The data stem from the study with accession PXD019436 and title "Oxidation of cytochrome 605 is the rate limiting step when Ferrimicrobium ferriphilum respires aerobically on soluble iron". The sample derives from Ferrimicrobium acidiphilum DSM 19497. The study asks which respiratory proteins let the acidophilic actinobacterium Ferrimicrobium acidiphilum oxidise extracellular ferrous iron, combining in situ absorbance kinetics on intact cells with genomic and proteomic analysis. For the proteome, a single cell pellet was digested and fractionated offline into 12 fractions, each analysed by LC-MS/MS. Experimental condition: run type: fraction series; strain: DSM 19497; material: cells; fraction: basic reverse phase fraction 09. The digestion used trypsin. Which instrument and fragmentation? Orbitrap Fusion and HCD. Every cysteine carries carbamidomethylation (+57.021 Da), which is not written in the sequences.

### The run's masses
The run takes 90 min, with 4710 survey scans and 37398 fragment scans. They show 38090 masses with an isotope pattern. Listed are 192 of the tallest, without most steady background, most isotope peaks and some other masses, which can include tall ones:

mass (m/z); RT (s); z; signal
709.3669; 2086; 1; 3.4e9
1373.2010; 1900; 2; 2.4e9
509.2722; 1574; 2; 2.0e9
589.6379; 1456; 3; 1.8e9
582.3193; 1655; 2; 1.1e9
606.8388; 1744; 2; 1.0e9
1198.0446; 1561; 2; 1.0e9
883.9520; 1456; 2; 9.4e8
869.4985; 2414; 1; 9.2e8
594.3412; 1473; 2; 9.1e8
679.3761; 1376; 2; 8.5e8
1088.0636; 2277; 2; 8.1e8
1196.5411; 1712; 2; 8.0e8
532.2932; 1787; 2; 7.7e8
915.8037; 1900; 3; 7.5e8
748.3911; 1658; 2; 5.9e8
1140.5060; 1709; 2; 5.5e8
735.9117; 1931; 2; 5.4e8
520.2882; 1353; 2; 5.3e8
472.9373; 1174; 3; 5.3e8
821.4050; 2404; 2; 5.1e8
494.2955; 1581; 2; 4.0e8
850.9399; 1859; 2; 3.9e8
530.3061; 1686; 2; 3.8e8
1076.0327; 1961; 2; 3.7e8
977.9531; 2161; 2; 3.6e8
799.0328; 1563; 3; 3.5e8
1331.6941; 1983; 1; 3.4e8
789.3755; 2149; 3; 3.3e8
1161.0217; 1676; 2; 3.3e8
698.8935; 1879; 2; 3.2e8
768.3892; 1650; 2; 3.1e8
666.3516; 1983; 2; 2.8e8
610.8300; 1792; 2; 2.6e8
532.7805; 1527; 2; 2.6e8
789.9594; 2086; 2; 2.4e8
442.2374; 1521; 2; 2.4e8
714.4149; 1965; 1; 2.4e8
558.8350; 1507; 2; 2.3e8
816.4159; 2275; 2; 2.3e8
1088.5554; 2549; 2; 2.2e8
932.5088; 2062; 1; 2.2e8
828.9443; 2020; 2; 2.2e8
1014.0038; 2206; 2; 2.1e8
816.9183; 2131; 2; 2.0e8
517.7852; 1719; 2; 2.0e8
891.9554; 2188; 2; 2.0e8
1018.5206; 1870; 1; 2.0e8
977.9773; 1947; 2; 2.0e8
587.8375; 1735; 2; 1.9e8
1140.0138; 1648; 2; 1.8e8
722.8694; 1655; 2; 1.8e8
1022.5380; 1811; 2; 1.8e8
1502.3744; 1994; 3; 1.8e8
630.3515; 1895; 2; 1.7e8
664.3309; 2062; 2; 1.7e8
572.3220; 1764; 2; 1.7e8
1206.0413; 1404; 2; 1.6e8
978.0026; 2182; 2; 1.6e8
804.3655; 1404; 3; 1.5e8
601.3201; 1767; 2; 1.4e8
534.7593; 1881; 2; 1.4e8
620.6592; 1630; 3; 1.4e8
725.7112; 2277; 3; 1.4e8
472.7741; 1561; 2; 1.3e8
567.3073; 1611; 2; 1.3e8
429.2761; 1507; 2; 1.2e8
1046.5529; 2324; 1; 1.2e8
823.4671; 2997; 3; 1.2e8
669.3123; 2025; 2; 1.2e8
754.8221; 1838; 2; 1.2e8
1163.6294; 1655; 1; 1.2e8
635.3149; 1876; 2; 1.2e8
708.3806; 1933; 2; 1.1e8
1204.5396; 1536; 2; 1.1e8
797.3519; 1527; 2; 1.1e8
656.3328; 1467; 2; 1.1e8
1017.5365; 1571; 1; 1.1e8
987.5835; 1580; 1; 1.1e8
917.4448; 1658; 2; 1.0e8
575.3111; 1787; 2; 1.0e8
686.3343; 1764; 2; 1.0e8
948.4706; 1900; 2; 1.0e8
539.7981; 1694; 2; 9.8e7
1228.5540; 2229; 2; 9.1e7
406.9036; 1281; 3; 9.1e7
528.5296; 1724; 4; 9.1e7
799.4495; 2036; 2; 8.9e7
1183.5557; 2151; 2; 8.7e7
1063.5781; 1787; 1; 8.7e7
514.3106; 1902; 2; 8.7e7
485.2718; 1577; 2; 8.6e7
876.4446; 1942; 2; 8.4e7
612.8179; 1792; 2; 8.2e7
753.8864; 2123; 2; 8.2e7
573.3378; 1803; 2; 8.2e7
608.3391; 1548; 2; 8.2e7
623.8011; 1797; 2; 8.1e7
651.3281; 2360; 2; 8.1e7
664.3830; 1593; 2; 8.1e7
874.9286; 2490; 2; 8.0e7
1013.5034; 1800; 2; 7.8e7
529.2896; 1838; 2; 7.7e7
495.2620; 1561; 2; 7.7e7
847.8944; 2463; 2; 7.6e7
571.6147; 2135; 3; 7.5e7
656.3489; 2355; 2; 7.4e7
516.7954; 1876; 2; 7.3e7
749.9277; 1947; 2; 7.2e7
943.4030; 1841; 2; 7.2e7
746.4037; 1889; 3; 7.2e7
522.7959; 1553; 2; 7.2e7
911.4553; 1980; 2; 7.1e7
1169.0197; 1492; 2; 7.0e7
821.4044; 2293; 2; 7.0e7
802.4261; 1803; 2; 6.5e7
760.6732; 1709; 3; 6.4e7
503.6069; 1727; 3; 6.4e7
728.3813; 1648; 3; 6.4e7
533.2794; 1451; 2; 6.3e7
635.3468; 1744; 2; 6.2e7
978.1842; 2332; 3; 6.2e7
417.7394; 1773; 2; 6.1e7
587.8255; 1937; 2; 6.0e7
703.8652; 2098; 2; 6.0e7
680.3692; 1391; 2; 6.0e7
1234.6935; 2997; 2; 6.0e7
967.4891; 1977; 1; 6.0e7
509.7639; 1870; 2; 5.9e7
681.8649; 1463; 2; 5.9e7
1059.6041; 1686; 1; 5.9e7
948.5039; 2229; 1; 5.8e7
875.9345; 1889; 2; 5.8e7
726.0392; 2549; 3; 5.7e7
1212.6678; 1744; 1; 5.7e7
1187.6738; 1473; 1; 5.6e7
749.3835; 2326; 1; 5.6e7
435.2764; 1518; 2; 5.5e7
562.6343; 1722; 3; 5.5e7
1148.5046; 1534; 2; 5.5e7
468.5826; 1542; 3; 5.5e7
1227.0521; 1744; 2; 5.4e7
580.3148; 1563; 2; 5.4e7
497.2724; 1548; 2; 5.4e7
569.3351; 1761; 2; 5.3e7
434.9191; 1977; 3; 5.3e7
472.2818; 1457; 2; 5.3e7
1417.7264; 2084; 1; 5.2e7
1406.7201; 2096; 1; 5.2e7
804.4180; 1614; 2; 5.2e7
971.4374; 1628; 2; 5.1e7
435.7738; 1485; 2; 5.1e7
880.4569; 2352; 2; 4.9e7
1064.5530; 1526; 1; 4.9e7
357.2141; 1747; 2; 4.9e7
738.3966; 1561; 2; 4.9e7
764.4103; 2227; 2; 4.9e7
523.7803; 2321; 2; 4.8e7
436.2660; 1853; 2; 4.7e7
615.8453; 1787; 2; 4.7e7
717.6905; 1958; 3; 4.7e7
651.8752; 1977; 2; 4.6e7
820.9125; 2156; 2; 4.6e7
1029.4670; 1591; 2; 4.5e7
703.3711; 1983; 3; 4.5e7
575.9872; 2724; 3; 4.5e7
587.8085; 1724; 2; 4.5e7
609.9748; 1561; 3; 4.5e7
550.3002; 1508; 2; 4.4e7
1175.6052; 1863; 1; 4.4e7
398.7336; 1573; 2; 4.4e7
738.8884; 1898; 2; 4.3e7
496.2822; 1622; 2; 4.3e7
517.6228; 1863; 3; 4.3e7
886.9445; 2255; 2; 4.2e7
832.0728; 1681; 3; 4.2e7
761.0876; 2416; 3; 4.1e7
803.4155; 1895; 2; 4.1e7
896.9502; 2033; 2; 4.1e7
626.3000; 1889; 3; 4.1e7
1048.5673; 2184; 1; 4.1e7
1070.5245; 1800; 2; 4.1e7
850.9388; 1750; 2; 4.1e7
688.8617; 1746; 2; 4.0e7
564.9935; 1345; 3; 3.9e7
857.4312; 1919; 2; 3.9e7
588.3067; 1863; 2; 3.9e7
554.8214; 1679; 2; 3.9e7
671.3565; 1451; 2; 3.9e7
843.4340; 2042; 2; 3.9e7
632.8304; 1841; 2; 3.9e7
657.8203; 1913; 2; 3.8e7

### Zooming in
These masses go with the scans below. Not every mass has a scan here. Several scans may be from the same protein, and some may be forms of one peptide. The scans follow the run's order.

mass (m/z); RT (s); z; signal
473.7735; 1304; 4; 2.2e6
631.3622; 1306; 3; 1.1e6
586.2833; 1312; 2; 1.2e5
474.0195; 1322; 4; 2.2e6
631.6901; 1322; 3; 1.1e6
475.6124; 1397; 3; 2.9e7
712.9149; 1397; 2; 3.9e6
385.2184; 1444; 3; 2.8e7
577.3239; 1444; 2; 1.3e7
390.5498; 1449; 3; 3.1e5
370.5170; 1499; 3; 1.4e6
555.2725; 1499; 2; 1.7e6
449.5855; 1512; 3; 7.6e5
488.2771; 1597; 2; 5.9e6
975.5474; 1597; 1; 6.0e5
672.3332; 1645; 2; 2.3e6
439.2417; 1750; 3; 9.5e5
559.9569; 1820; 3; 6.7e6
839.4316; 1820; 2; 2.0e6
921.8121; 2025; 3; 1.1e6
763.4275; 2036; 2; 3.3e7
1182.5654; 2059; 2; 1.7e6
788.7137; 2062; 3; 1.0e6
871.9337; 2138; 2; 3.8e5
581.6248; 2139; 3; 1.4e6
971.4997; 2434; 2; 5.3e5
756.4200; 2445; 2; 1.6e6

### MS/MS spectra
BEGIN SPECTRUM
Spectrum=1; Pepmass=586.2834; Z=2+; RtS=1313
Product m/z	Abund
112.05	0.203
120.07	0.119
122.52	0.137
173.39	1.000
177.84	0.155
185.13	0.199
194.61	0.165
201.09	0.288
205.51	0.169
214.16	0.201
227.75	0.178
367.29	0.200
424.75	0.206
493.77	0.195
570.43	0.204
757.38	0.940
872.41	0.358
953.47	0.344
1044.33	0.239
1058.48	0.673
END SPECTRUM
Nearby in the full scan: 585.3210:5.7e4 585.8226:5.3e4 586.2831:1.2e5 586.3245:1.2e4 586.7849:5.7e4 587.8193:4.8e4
Best hit: LGEDPERGVEA
Certainty: 90%
Explained peaks: 757.38 is y7, 872.41 is y8, 1058.48 is y10, 953.47 is b9, 201.09 is y2-18

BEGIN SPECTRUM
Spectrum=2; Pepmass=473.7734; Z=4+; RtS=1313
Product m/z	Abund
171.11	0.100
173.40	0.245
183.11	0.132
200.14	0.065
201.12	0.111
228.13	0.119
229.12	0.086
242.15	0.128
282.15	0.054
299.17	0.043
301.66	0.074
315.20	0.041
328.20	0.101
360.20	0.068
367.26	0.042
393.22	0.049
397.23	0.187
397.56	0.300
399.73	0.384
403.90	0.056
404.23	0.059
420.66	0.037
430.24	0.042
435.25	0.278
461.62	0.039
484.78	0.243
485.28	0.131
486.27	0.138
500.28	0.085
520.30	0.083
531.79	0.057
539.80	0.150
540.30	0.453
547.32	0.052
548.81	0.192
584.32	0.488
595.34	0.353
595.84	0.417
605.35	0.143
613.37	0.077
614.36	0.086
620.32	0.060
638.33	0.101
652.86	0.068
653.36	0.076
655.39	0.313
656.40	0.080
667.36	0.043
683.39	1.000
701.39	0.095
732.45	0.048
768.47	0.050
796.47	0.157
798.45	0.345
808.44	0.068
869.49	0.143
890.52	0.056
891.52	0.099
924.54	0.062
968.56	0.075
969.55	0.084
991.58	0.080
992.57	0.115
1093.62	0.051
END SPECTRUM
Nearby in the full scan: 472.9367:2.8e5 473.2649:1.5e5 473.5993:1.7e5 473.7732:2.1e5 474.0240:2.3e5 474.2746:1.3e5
Best hit: VRDVGGVIQVAPSKGPGQK
Certainty: 99%
Explained peaks: 486.27 is y5, 614.36 is y6, 701.39 is y7, 798.45 is y8, 399.73 is y8^2, 869.49 is y9, 435.25 is y9^2, 968.56 is y10, 484.78 is y10^2, 548.81 is y11^2, 605.35 is y12^2, 403.90 is y12^3, 584.32 is b6, 683.39 is b7, 796.47 is b8, 299.17 is y6-17^2, 539.80 is y11-18^2, 540.30 is y11-17^2, 655.39 is a7, 171.11 is internal-VA, 200.14 is internal-QV-28, 228.13 is internal-QV, 242.15 is internal-IQ, 404.23 is y12^3 iso1, 969.55 is y10 iso1

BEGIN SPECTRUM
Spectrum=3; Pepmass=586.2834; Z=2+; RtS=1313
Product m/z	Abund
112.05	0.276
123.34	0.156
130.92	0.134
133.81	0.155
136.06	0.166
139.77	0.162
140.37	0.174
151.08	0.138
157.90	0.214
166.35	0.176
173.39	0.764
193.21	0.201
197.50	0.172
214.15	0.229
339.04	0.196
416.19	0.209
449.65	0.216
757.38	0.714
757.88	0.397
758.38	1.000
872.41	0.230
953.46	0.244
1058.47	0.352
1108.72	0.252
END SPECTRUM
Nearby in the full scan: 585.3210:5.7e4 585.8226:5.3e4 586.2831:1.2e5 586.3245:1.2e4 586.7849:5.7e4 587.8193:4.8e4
Same precursor as scan 1 and at about the same time. The peaks in common include that scan's b9, y7, y8 and y10.
Best hit: LGEDPERGVEA
Certainty: 90%
Explained peaks: 757.38 is y7, 872.41 is y8, 1058.47 is y10, 953.46 is b9

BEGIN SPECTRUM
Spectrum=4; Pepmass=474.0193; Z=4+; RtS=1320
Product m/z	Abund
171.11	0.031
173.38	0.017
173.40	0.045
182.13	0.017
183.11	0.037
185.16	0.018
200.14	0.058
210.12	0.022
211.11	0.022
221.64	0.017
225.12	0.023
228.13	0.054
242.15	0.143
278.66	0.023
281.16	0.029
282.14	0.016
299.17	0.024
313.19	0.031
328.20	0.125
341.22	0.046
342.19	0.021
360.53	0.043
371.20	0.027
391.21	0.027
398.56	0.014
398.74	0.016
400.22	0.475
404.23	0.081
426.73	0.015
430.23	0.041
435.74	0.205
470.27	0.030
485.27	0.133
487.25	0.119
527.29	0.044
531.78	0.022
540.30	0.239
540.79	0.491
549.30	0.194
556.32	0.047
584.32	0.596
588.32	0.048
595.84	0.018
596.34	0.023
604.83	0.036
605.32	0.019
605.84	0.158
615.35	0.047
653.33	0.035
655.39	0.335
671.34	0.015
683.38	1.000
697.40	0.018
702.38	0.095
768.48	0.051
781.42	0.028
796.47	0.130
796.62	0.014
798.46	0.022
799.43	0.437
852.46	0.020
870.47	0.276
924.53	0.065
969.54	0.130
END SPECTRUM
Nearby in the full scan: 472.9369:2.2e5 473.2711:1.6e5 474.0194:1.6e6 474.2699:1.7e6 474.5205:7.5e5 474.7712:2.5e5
Against scan 2, this peptide measures about 0.98 Da heavier. Shared peaks include scan 2's b6, b7 and b8. Shifted by that mass, divided by the ion's charge: that scan's y5 to 487.25, y6 to 615.35, y7 to 702.38, y8 to 799.43, y8^2 to 400.22.
Best hit: VRDVGGVIQVAPSKGPGQ[+0.9840]K
Certainty: 95%
Explained peaks: 430.23 is y4, 487.25 is y5, 615.35 is y6, 702.38 is y7, 799.43 is y8, 400.22 is y8^2, 870.47 is y9, 435.74 is y9^2, 969.54 is y10, 485.27 is y10^2, 549.30 is y11^2, 605.84 is y12^2, 404.23 is y12^3, 371.20 is b3, 470.27 is b4, 527.29 is b5, 584.32 is b6, 683.38 is b7, 342.19 is b7^2, 796.47 is b8, 398.74 is b8^2, 924.53 is b9, 596.34 is b12^2, 781.42 is y8-18, 391.21 is y8-18^2, 852.46 is y9-18, 426.73 is y9-18^2, 540.30 is y11-18^2, 540.79 is y11-17^2, 556.32 is a6, 655.39 is a7, 768.48 is a8, 171.11 is internal-VA, 200.14 is internal-QV-28, 228.13 is internal-QV, 242.15 is internal-IQ, 299.17 is internal-QVA, 313.19 is internal-PSK, 341.22 is internal-VIQ

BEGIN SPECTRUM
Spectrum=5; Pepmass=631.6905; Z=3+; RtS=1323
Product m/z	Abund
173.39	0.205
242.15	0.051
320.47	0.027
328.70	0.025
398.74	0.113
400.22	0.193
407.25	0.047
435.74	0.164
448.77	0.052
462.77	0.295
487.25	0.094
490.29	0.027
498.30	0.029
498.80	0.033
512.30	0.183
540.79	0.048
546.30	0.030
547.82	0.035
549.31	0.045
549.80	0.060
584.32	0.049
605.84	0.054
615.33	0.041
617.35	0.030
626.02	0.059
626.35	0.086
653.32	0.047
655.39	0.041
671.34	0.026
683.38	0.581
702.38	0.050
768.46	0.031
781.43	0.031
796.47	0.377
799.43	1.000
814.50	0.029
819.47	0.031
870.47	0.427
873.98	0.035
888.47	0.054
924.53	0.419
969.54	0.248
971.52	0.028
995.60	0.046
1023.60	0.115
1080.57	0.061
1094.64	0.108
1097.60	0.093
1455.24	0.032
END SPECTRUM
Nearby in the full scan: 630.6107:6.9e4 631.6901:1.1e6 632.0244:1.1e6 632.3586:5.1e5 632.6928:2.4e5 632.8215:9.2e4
Same neutral mass as scan 4, in a different charge state and at about the same time. Shared peaks include that scan's y7, y8, y8^2, y9, y9^2, y10, y11^2 and y12^2.
Best hit: VRDVGGVIQVAPSKGPGQ[+0.9840]K
Certainty: 95%
Explained peaks: 487.25 is y5, 702.38 is y7, 799.43 is y8, 400.22 is y8^2, 870.47 is y9, 435.74 is y9^2, 969.54 is y10, 1097.60 is y11, 549.31 is y11^2, 605.84 is y12^2, 584.32 is b6, 683.38 is b7, 796.47 is b8, 398.74 is b8^2, 924.53 is b9, 462.77 is b9^2, 1023.60 is b10, 512.30 is b10^2, 1094.64 is b11, 547.82 is b11^2, 873.98 is b18^2, 781.43 is y8-18, 1080.57 is y11-17, 540.79 is y11-17^2, 655.39 is a7, 995.60 is a10, 626.02 is parent-17^3, 242.15 is internal-IQ, 626.35 is parent-17^3 iso1

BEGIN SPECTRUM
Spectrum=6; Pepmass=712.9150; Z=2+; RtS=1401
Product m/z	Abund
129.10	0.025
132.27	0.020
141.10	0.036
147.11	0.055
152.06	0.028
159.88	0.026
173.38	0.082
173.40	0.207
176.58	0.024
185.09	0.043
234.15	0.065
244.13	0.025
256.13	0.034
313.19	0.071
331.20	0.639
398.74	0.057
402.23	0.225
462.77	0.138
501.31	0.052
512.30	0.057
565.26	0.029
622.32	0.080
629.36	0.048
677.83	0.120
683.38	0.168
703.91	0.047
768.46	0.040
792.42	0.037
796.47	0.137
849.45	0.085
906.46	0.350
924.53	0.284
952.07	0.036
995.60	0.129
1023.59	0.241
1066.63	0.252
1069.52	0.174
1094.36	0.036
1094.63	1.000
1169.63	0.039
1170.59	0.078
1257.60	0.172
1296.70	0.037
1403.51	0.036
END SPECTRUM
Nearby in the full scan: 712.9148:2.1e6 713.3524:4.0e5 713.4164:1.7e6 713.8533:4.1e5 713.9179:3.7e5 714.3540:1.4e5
Relative to scan 2, the neutral mass is about 467.25 Da lighter. Recurring here: scan 2's b7 and b8. Moved by the same mass: that scan's y6 to 147.11 (y1 here), y7 to 234.15 (y2 here), y8 to 331.20 (y3 here), y9 to 402.23 (y4 here), y10 to 501.31 (y5 here).
Best hit: VRDVGGVIQVAPSK
Certainty: 99%
Explained peaks: 147.11 is y1, 234.15 is y2, 331.20 is y3, 402.23 is y4, 501.31 is y5, 629.36 is y6, 683.38 is b7, 796.47 is b8, 398.74 is b8^2, 924.53 is b9, 462.77 is b9^2, 1023.59 is b10, 512.30 is b10^2, 1094.63 is b11, 129.10 is y1-18, 313.19 is y3-18, 995.60 is a10, 1066.63 is a11, 703.91 is parent-18^2, 185.09 is internal-PS
Probable second peptide in the scan: APSTYGGGLSVSSSR, 2+, precursor 713.35. Ions: 256.13 is b3, 622.32 is y6, 792.42 is y8, 849.45 is y9, 906.46 is y10, 1069.52 is y11

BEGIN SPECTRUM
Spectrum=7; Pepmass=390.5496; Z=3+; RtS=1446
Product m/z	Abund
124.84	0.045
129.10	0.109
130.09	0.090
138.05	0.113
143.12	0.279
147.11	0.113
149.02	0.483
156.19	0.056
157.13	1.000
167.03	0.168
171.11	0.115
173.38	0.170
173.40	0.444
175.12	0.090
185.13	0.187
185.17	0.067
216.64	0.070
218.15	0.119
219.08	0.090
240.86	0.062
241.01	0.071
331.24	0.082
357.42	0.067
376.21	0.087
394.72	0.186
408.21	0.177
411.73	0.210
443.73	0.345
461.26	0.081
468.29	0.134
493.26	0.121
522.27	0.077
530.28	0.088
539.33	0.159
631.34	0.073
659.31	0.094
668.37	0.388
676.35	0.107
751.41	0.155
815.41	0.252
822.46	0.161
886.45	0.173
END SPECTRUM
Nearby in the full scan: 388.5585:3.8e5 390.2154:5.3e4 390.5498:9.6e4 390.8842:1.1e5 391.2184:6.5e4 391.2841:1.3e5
Best hit: AIVAM[+15.9949]EAHLAK
Certainty: 99%
Explained peaks: 147.11 is y1, 218.15 is y2, 331.24 is y3, 468.29 is y4, 539.33 is y5, 668.37 is y6, 815.41 is y7, 408.21 is y7^2, 886.45 is y8, 443.73 is y8^2, 493.26 is y9^2, 185.13 is b2, 129.10 is y1-18, 130.09 is y1-17, 751.41 is y7-64, 376.21 is y7-64^2, 411.73 is y8-64^2, 461.26 is y9-64^2, 157.13 is a2, 143.12 is internal-VA-28, 171.11 is internal-VA, 219.08 is internal-AM[+15.9949]

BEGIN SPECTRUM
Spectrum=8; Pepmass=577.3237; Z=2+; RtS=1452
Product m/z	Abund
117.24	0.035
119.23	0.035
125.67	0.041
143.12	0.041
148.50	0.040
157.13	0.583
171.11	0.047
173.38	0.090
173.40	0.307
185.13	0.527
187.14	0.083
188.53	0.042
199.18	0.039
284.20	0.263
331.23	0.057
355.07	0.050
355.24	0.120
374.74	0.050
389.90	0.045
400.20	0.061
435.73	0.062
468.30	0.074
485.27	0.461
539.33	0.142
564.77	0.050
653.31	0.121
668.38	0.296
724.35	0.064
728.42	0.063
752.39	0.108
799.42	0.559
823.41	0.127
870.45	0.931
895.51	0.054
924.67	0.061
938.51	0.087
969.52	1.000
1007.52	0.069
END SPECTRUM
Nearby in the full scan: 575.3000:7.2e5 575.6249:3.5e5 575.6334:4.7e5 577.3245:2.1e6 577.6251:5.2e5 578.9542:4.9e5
Against scan 7, the neutral mass is about 15.99 Da lighter. Shared peaks include scan 7's b2, y3, y4, y5 and y6. Shifted by that mass, divided by the ion's charge: scan 7's y7 to 799.42, y8 to 870.45, y8^2 to 435.73, y9^2 to 485.27.
Best hit: AIVAMEAHLAK
Certainty: 99%
Explained peaks: 331.23 is y3, 468.30 is y4, 539.33 is y5, 668.38 is y6, 799.42 is y7, 870.45 is y8, 435.73 is y8^2, 969.52 is y9, 485.27 is y9^2, 185.13 is b2, 284.20 is b3, 355.24 is b4, 823.41 is b8, 157.13 is a2, 143.12 is internal-VA-28, 171.11 is internal-VA

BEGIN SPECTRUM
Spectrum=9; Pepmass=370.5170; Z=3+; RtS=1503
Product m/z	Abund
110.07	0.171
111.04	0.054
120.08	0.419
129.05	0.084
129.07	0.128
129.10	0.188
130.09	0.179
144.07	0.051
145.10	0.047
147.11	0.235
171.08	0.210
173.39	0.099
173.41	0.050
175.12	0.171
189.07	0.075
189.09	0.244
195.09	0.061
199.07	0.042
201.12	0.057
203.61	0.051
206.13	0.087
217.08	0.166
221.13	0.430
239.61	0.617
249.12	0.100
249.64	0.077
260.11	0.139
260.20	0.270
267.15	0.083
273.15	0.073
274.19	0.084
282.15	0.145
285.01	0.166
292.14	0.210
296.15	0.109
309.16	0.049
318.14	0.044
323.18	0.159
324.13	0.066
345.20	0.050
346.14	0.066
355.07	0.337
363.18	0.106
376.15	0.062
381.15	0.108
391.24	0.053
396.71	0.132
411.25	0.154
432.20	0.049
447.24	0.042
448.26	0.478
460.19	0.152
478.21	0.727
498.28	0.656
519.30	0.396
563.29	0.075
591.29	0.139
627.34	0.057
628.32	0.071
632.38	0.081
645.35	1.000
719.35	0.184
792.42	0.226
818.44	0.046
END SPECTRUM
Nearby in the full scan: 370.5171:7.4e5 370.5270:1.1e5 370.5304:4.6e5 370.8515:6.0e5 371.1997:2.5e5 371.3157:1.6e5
Best hit: TDTFFSHVR
Certainty: 99%
Explained peaks: 175.12 is y1, 274.19 is y2, 411.25 is y3, 206.13 is y3^2, 498.28 is y4, 249.64 is y4^2, 645.35 is y5, 323.18 is y5^2, 792.42 is y6, 396.71 is y6^2, 447.24 is y7^2, 217.08 is b2, 627.34 is y5-18, 628.32 is y5-17, 199.07 is b2-18, 189.09 is a2, 110.07 is immonium H, 120.08 is immonium F

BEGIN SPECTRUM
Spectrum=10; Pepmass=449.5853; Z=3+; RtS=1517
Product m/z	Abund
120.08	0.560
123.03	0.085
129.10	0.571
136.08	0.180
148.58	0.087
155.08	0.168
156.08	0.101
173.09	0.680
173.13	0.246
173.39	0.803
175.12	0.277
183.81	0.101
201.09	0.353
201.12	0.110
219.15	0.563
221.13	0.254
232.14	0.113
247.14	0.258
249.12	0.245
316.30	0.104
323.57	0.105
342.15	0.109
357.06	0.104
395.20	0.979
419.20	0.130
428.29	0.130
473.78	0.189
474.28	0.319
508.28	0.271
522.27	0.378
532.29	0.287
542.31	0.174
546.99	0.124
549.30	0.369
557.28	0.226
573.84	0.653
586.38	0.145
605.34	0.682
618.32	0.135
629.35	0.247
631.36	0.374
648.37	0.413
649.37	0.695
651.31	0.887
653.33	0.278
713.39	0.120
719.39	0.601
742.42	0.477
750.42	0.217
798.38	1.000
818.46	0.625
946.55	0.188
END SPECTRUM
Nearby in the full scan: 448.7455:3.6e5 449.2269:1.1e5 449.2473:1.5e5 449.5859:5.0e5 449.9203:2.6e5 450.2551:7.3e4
Best hit: AESLKVNPLYGR
Certainty: 99%
Explained peaks: 175.12 is y1, 232.14 is y2, 395.20 is y3, 508.28 is y4, 605.34 is y5, 719.39 is y6, 818.46 is y7, 946.55 is y8, 473.78 is y8^2, 573.84 is y10^2, 201.09 is b2, 742.42 is b7, 629.35 is y11-18^2, 549.30 is b10-18^2, 173.09 is a2, 428.29 is internal-SLKV, 136.08 is immonium Y

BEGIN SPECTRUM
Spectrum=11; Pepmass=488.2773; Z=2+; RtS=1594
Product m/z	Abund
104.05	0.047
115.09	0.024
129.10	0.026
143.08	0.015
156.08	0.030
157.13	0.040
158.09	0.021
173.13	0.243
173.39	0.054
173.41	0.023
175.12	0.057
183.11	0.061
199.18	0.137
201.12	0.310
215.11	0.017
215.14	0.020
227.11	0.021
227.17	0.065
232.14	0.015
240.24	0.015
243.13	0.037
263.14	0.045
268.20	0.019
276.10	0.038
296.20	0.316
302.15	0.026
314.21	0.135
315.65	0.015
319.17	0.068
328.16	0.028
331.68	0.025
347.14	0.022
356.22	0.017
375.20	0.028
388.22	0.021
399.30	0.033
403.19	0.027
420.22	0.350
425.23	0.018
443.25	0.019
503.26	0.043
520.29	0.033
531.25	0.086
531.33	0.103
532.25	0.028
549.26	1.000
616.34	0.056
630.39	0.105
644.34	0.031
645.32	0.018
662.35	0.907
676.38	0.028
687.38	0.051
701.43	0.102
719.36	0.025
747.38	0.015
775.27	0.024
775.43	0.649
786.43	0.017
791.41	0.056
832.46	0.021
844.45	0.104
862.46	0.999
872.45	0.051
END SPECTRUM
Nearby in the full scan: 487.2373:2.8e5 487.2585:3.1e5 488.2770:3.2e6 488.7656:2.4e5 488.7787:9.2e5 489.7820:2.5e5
Best hit: ISLLETSGR
Certainty: 99%
Explained peaks: 175.12 is y1, 232.14 is y2, 319.17 is y3, 420.22 is y4, 549.26 is y5, 662.35 is y6, 331.68 is y6^2, 775.43 is y7, 388.22 is y7^2, 862.46 is y8, 201.12 is b2, 314.21 is b3, 158.09 is y1-17, 215.11 is y2-17, 302.15 is y3-17, 403.19 is y4-17, 531.25 is y5-18, 644.34 is y6-18, 645.32 is y6-17, 844.45 is y8-18, 183.11 is b2-18, 296.20 is b3-18, 173.13 is a2, 199.18 is internal-LL-28, 215.14 is internal-LE-28, 227.17 is internal-LL, 243.13 is internal-LE, 356.22 is internal-LLE, 443.25 is internal-SLLE

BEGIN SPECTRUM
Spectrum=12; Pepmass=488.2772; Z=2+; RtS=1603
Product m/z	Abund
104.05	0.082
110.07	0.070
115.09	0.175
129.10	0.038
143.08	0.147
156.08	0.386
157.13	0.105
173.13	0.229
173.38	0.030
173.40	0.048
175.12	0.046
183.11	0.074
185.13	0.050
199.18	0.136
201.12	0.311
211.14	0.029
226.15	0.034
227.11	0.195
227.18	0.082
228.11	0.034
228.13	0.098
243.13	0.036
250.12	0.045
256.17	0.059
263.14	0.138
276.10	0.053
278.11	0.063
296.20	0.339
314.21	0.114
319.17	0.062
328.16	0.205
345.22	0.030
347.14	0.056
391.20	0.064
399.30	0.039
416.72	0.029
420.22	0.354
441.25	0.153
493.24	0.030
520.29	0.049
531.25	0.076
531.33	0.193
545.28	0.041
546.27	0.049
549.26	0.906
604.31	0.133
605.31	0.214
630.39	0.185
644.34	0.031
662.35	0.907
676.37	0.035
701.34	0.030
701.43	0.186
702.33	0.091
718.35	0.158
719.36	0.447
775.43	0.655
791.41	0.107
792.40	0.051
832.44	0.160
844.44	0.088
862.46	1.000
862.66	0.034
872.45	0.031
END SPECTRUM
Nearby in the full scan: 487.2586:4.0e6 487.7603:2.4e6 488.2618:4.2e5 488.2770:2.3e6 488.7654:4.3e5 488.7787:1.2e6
The same precursor as scan 11 and at about the same time. Recurring here: scan 11's b3, y1, y3, y4, y5, y6, y7 and y8.
Best hit: ISLLETSGR
Certainty: 99%
Explained peaks: 175.12 is y1, 319.17 is y3, 420.22 is y4, 549.26 is y5, 662.35 is y6, 775.43 is y7, 862.46 is y8, 201.12 is b2, 314.21 is b3, 531.25 is y5-18, 644.34 is y6-18, 844.44 is y8-18, 183.11 is b2-18, 296.20 is b3-18, 173.13 is a2, 199.18 is internal-LL-28, 227.18 is internal-LL, 243.13 is internal-LE

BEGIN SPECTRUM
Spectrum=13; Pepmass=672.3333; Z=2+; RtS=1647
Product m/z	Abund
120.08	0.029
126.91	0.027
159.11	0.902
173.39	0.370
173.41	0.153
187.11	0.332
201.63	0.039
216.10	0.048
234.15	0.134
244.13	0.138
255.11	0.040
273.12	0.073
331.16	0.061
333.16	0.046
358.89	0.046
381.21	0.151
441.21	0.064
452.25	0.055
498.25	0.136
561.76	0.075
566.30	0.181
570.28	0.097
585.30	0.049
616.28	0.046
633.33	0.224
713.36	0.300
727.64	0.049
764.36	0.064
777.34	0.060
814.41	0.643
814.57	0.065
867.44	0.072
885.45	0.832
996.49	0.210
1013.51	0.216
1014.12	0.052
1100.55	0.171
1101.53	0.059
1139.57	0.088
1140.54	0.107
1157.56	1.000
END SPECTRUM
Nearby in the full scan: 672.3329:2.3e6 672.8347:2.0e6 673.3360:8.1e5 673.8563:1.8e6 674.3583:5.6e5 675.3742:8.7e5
Best hit: SVGSQATFNAFSK
Certainty: 99%
Explained peaks: 234.15 is y2, 381.21 is y3, 452.25 is y4, 566.30 is y5, 713.36 is y6, 814.41 is y7, 885.45 is y8, 1013.51 is y9, 1100.55 is y10, 1157.56 is y11, 187.11 is b2, 244.13 is b3, 331.16 is b4, 867.44 is y8-18, 996.49 is y9-17, 498.25 is y9-18^2, 1140.54 is y11-17, 570.28 is y11-18^2, 441.21 is b5-18, 159.11 is a2, 216.10 is internal-SQ, 255.11 is internal-GSQ-18, 273.12 is internal-GSQ, 333.16 is internal-FNA, 120.08 is immonium F

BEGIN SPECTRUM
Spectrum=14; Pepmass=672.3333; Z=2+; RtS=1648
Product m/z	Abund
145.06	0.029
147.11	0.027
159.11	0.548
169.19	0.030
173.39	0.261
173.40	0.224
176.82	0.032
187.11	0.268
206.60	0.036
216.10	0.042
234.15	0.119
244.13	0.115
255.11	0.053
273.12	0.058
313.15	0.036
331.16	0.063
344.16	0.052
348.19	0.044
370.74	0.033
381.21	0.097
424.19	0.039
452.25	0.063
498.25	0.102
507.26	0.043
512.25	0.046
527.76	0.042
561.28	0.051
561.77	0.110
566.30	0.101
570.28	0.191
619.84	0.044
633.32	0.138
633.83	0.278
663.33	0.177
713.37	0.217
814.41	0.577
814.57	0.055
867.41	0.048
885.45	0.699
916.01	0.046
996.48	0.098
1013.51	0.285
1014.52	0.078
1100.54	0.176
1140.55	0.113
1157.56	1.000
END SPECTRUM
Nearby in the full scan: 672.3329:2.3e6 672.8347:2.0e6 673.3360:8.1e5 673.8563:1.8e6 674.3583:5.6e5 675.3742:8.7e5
The same precursor as scan 13 and at about the same time. The peaks in common include scan 13's y4, y5, y6, y7, y8, y9, y10 and y11.
Best hit: SVGSQATFNAFSK
Certainty: 99%
Explained peaks: 147.11 is y1, 234.15 is y2, 381.21 is y3, 452.25 is y4, 566.30 is y5, 713.37 is y6, 814.41 is y7, 885.45 is y8, 1013.51 is y9, 507.26 is y9^2, 1100.54 is y10, 1157.56 is y11, 187.11 is b2, 244.13 is b3, 331.16 is b4, 996.48 is y9-17, 498.25 is y9-18^2, 570.28 is y11-18^2, 313.15 is b4-18, 512.25 is b6-18, 159.11 is a2, 663.33 is parent-18^2, 145.06 is internal-GS, 216.10 is internal-SQ, 255.11 is internal-GSQ-18, 273.12 is internal-GSQ, 344.16 is internal-GSQA

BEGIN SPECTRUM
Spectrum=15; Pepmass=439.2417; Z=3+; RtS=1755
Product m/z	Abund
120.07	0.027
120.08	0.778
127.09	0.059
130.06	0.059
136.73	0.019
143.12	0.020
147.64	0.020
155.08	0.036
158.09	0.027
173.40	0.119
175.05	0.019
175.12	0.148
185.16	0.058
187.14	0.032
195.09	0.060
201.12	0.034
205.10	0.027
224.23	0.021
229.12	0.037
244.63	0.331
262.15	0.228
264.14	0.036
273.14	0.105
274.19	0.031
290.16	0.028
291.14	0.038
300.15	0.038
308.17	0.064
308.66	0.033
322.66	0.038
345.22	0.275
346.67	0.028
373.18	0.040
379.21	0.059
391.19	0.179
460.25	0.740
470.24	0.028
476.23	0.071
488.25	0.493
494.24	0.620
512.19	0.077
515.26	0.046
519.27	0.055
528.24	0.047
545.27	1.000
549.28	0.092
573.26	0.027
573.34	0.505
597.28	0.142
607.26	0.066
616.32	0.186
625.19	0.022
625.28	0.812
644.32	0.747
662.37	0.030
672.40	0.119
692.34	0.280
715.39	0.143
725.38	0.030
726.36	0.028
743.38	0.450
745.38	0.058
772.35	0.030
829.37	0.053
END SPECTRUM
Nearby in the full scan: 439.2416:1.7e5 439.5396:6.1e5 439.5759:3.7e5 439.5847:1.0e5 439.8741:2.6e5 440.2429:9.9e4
Best hit: ERTWAVIDAVR
Certainty: 99%
Explained peaks: 175.12 is y1, 274.19 is y2, 345.22 is y3, 460.25 is y4, 573.34 is y5, 672.40 is y6, 644.32 is b5, 322.66 is b5^2, 743.38 is b6, 158.09 is y1-17, 725.38 is b6-18, 726.36 is b6-17, 616.32 is a5, 715.39 is a6, 300.15 is internal-IDA

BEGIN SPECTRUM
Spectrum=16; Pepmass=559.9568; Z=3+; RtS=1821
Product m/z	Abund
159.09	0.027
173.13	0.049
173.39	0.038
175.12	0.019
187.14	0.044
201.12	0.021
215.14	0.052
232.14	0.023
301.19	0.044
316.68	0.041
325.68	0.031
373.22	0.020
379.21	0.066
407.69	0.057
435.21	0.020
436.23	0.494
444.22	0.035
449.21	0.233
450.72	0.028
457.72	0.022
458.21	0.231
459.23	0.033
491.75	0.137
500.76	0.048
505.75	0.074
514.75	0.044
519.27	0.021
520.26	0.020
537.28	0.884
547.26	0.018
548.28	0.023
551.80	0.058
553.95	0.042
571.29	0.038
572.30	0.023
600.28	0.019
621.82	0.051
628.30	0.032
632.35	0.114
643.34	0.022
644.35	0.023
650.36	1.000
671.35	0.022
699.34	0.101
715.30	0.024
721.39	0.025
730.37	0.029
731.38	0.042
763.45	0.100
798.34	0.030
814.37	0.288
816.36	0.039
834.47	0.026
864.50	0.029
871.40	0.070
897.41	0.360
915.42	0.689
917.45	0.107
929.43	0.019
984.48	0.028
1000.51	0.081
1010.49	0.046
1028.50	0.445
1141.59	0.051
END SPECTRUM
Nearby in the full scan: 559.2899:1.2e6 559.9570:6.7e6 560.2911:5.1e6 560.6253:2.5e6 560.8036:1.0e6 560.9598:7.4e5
Best hit: VARDEGADTILTGFGR
Certainty: 99%
Explained peaks: 175.12 is y1, 232.14 is y2, 379.21 is y3, 436.23 is y4, 537.28 is y5, 650.36 is y6, 325.68 is y6^2, 763.45 is y7, 864.50 is y8, 628.30 is b6, 699.34 is b7, 814.37 is b8, 407.69 is b8^2, 915.42 is b9, 458.21 is b9^2, 1028.50 is b10, 514.75 is b10^2, 1141.59 is b11, 621.82 is b12^2, 519.27 is y5-18, 520.26 is y5-17, 632.35 is y6-18, 316.68 is y6-18^2, 373.22 is y7-18^2, 897.41 is b9-18, 449.21 is b9-18^2, 1010.49 is b10-18, 505.75 is b10-18^2, 671.35 is a7, 1000.51 is a10, 553.95 is parent-18^3, 187.14 is internal-TI-28, 215.14 is internal-TI

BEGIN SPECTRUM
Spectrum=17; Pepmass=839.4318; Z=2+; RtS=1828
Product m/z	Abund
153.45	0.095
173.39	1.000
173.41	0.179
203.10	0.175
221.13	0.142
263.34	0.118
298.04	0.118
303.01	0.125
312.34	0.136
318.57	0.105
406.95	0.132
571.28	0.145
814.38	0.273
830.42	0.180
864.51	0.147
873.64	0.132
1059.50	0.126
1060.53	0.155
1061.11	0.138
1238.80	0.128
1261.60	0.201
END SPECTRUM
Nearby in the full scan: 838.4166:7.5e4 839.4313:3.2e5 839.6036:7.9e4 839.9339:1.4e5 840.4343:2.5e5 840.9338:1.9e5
Best hit: VARDEGADTILTGFGR
Certainty: 60%
Explained peaks: 864.51 is y8, 571.28 is b5, 814.38 is b8, 830.42 is parent-18^2

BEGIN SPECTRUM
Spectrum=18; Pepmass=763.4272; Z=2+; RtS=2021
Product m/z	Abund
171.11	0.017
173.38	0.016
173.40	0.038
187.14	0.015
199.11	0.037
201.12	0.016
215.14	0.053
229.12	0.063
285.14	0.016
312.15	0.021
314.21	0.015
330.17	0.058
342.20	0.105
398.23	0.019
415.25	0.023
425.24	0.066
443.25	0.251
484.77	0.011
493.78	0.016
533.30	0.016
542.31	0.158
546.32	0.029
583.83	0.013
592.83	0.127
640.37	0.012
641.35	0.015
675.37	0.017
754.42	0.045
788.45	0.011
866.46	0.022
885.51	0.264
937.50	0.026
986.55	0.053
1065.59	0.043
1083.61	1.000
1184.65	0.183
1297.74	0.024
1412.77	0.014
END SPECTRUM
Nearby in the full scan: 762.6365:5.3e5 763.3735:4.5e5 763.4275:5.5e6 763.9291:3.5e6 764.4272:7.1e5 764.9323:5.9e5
Best hit: LN[+0.9840]ITPTPLESQLAK
Certainty: 99%
Explained peaks: 546.32 is y5, 675.37 is y6, 788.45 is y7, 885.51 is y8, 986.55 is y9, 493.78 is y9^2, 1083.61 is y10, 542.31 is y10^2, 1184.65 is y11, 592.83 is y11^2, 1297.74 is y12, 1412.77 is y13, 229.12 is b2, 342.20 is b3, 443.25 is b4, 641.35 is b6, 484.77 is y9-18^2, 1065.59 is y10-18, 533.30 is y10-18^2, 583.83 is y11-18^2, 640.37 is y12-18^2, 425.24 is b4-18, 201.12 is a2, 314.21 is a3, 415.25 is a4, 754.42 is parent-18^2, 171.11 is internal-TP-28, 187.14 is internal-IT-28, 199.11 is internal-TP, 215.14 is internal-IT, 312.15 is internal-N[+0.9840]IT-18, 330.17 is internal-N[+0.9840]IT

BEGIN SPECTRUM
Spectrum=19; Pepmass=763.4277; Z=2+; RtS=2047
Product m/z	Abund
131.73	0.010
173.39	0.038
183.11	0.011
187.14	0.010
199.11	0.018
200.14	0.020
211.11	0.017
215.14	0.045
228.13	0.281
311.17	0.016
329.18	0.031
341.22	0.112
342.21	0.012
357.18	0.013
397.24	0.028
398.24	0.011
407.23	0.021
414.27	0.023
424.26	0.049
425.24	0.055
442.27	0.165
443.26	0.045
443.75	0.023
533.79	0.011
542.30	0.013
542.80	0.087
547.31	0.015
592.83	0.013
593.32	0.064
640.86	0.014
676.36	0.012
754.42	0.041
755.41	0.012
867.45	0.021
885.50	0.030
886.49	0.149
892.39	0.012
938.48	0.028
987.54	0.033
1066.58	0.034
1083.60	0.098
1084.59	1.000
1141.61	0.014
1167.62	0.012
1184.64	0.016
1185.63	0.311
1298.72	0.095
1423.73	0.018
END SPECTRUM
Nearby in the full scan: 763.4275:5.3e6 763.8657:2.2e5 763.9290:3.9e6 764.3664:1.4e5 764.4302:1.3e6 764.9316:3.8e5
Best hit: LNITPTPLESQ[+0.9840]LAK
Certainty: 90%
Explained peaks: 547.31 is y5, 676.36 is y6, 886.49 is y8, 443.75 is y8^2, 987.54 is y9, 1084.59 is y10, 542.80 is y10^2, 1185.63 is y11, 593.32 is y11^2, 1298.72 is y12, 228.13 is b2, 341.22 is b3, 442.27 is b4, 1066.58 is b10, 533.79 is y10-18^2, 1167.62 is y11-18, 640.86 is y12-18^2, 211.11 is b2-17, 424.26 is b4-18, 425.24 is b4-17, 200.14 is a2, 414.27 is a4, 754.42 is parent-18^2, 187.14 is internal-IT-28, 199.11 is internal-TP, 215.14 is internal-IT, 311.17 is internal-NIT-18, 329.18 is internal-NIT

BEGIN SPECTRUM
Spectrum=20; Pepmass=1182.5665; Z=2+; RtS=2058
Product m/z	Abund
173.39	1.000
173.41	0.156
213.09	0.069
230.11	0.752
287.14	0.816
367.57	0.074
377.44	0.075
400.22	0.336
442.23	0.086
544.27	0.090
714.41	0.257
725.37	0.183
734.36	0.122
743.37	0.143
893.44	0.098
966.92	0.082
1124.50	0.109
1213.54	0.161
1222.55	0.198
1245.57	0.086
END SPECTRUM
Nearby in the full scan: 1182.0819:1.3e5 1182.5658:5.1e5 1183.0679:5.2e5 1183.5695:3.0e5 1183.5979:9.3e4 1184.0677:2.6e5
Best hit: ASQATGGAVGCGTISQYQQVLGPN
Certainty: 60%
Explained peaks: 230.11 is y2, 400.22 is y4, 287.14 is b3, 743.37 is b9, 213.09 is y2-17, 725.37 is b9-18, 1213.54 is b14-18

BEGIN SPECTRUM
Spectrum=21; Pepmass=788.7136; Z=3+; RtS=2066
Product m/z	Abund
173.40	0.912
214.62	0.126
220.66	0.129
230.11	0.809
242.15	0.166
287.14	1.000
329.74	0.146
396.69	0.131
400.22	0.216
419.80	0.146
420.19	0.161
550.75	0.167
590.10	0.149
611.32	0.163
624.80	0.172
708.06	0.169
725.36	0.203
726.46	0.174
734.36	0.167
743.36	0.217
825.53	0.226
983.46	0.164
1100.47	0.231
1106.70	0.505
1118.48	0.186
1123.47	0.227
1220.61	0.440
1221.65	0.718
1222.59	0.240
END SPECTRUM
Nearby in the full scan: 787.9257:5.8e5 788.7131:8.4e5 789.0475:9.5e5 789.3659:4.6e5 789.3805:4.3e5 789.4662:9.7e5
Best hit: ASQATGGAVGCGTISQYQQVLGPN
Certainty: 60%
Explained peaks: 230.11 is y2, 400.22 is y4, 287.14 is b3, 743.36 is b9, 725.36 is b9-18, 1100.47 is b13-18, 420.19 is internal-QYQ

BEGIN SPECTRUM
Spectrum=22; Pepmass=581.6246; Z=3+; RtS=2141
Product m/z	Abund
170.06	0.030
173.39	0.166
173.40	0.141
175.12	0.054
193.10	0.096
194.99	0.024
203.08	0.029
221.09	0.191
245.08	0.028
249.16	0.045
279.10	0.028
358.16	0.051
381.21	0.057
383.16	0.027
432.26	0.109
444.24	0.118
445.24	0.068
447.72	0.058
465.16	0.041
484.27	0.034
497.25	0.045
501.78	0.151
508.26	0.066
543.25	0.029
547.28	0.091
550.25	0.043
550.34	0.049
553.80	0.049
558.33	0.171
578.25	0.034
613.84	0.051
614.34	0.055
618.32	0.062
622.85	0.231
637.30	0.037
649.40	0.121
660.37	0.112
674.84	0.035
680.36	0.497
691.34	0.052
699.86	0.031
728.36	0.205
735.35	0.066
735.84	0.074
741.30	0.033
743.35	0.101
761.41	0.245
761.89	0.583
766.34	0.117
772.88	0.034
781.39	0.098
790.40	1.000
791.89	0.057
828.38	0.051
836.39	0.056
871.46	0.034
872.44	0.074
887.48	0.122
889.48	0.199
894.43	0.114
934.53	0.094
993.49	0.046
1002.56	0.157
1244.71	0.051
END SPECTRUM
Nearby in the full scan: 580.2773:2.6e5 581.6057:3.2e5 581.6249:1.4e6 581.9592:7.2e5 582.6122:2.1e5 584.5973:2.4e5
Best hit: YGYDELLQTIDKER
Certainty: 99%
Explained peaks: 175.12 is y1, 432.26 is y3, 547.28 is y4, 660.37 is y5, 761.41 is y6, 381.21 is y6^2, 889.48 is y7, 445.24 is y7^2, 1002.56 is y8, 501.78 is y8^2, 558.33 is y9^2, 622.85 is y10^2, 680.36 is y11^2, 761.89 is y12^2, 790.40 is y13^2, 221.09 is b2, 741.30 is b6, 871.46 is y7-18, 872.44 is y7-17, 613.84 is y10-18^2, 614.34 is y10-17^2, 781.39 is y13-18^2, 203.08 is b2-18, 836.39 is b7-18, 193.10 is a2, 245.08 is internal-DE, 279.10 is internal-YD, 358.16 is internal-DEL, 465.16 is internal-GYDE

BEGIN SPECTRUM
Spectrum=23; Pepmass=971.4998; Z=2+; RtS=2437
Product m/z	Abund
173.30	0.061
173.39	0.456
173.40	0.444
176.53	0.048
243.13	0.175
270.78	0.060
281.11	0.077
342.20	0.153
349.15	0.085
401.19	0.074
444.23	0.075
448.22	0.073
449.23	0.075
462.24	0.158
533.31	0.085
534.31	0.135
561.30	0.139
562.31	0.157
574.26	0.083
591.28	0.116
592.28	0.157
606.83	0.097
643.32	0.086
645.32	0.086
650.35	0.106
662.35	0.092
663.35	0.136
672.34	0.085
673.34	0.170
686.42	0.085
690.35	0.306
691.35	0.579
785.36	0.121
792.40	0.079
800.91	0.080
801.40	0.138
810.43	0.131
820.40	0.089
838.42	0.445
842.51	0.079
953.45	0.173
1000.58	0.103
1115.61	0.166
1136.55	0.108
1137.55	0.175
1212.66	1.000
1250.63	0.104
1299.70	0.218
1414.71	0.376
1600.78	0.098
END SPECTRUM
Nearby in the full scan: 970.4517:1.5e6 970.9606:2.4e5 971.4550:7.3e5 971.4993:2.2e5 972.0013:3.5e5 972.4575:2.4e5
Best hit: no confident match

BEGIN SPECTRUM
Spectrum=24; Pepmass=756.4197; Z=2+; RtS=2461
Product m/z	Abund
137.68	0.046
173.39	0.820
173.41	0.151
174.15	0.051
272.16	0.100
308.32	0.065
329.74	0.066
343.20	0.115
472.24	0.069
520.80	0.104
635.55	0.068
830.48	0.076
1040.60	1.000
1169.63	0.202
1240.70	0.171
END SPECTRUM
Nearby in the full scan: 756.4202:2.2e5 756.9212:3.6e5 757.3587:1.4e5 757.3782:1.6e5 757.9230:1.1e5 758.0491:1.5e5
Best hit: LTAADLYRAKAYR
Certainty: 60%
Explained peaks: 1040.60 is y8, 520.80 is y8^2, 472.24 is b5

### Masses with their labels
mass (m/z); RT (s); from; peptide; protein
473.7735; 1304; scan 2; VRDVGGVIQVAPSKGPGQK; prsA
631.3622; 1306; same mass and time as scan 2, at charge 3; VRDVGGVIQVAPSKGPGQK; prsA
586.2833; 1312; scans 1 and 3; LGEDPERGVEA; gpr4
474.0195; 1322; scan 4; VRDVGGVIQVAPSKGPGQ[+0.9840]K; prsA
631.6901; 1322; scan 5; VRDVGGVIQVAPSKGPGQ[+0.9840]K; prsA
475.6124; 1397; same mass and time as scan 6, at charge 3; VRDVGGVIQVAPSK; prsA
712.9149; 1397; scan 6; VRDVGGVIQVAPSK; prsA
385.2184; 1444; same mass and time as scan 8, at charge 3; AIVAMEAHLAK; prsA
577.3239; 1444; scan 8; AIVAMEAHLAK; prsA
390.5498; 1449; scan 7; AIVAM[+15.9949]EAHLAK; prsA
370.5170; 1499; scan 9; TDTFFSHVR; mmgC2
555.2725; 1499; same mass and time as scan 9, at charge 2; TDTFFSHVR; mmgC2
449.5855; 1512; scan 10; AESLKVNPLYGR; prsA
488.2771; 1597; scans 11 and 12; ISLLETSGR; mmgC2
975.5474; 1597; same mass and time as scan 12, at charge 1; ISLLETSGR; mmgC2
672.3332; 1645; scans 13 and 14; SVGSQATFNAFSK; prsA
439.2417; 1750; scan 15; ERTWAVIDAVR; gpr4
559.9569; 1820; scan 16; VARDEGADTILTGFGR; inhA
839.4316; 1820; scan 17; VARDEGADTILTGFGR (uncertain); inhA, if the peptide is right
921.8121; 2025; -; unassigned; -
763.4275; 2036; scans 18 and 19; LN[+0.9840]ITPTPLESQLAK; prsA
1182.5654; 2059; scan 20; ASQATGGAVGCGTISQYQQVLGPN (uncertain); prsA, if the peptide is right
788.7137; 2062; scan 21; ASQATGGAVGCGTISQYQQVLGPN (uncertain); prsA, if the peptide is right
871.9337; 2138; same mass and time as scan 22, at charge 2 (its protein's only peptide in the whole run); YGYDELLQTIDKER; trmD (rests on one peptide)
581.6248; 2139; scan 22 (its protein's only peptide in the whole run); YGYDELLQTIDKER; trmD (rests on one peptide)
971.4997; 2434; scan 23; unassigned; -
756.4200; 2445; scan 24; LTAADLYRAKAYR (uncertain); cbbL, if the peptide is right

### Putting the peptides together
- Scans 1, 3 and 15: 2 peptides of L-glyceraldehyde 3-phosphate reductase (gpr4, A0A0D8FRD9). These scans cover residues 232-242 and 250-260 of its 345 residues.
- Scans 2, 4, 5, 6, 7, 8, 10, 13, 14, 18 and 19: 6 peptides of Foldase protein PrsA (prsA, A0A0D8FUV8). These scans cover residues 96-109, 115-127, 139-149 and 297-327 of its 339 residues. Scans 20 and 21 may belong here too.
- Scans 9, 11 and 12: 2 peptides of Acyl-CoA dehydrogenase (mmgC2, A0A0D8FX33). These scans cover residues 2-10 and 24-32 of its 519 residues.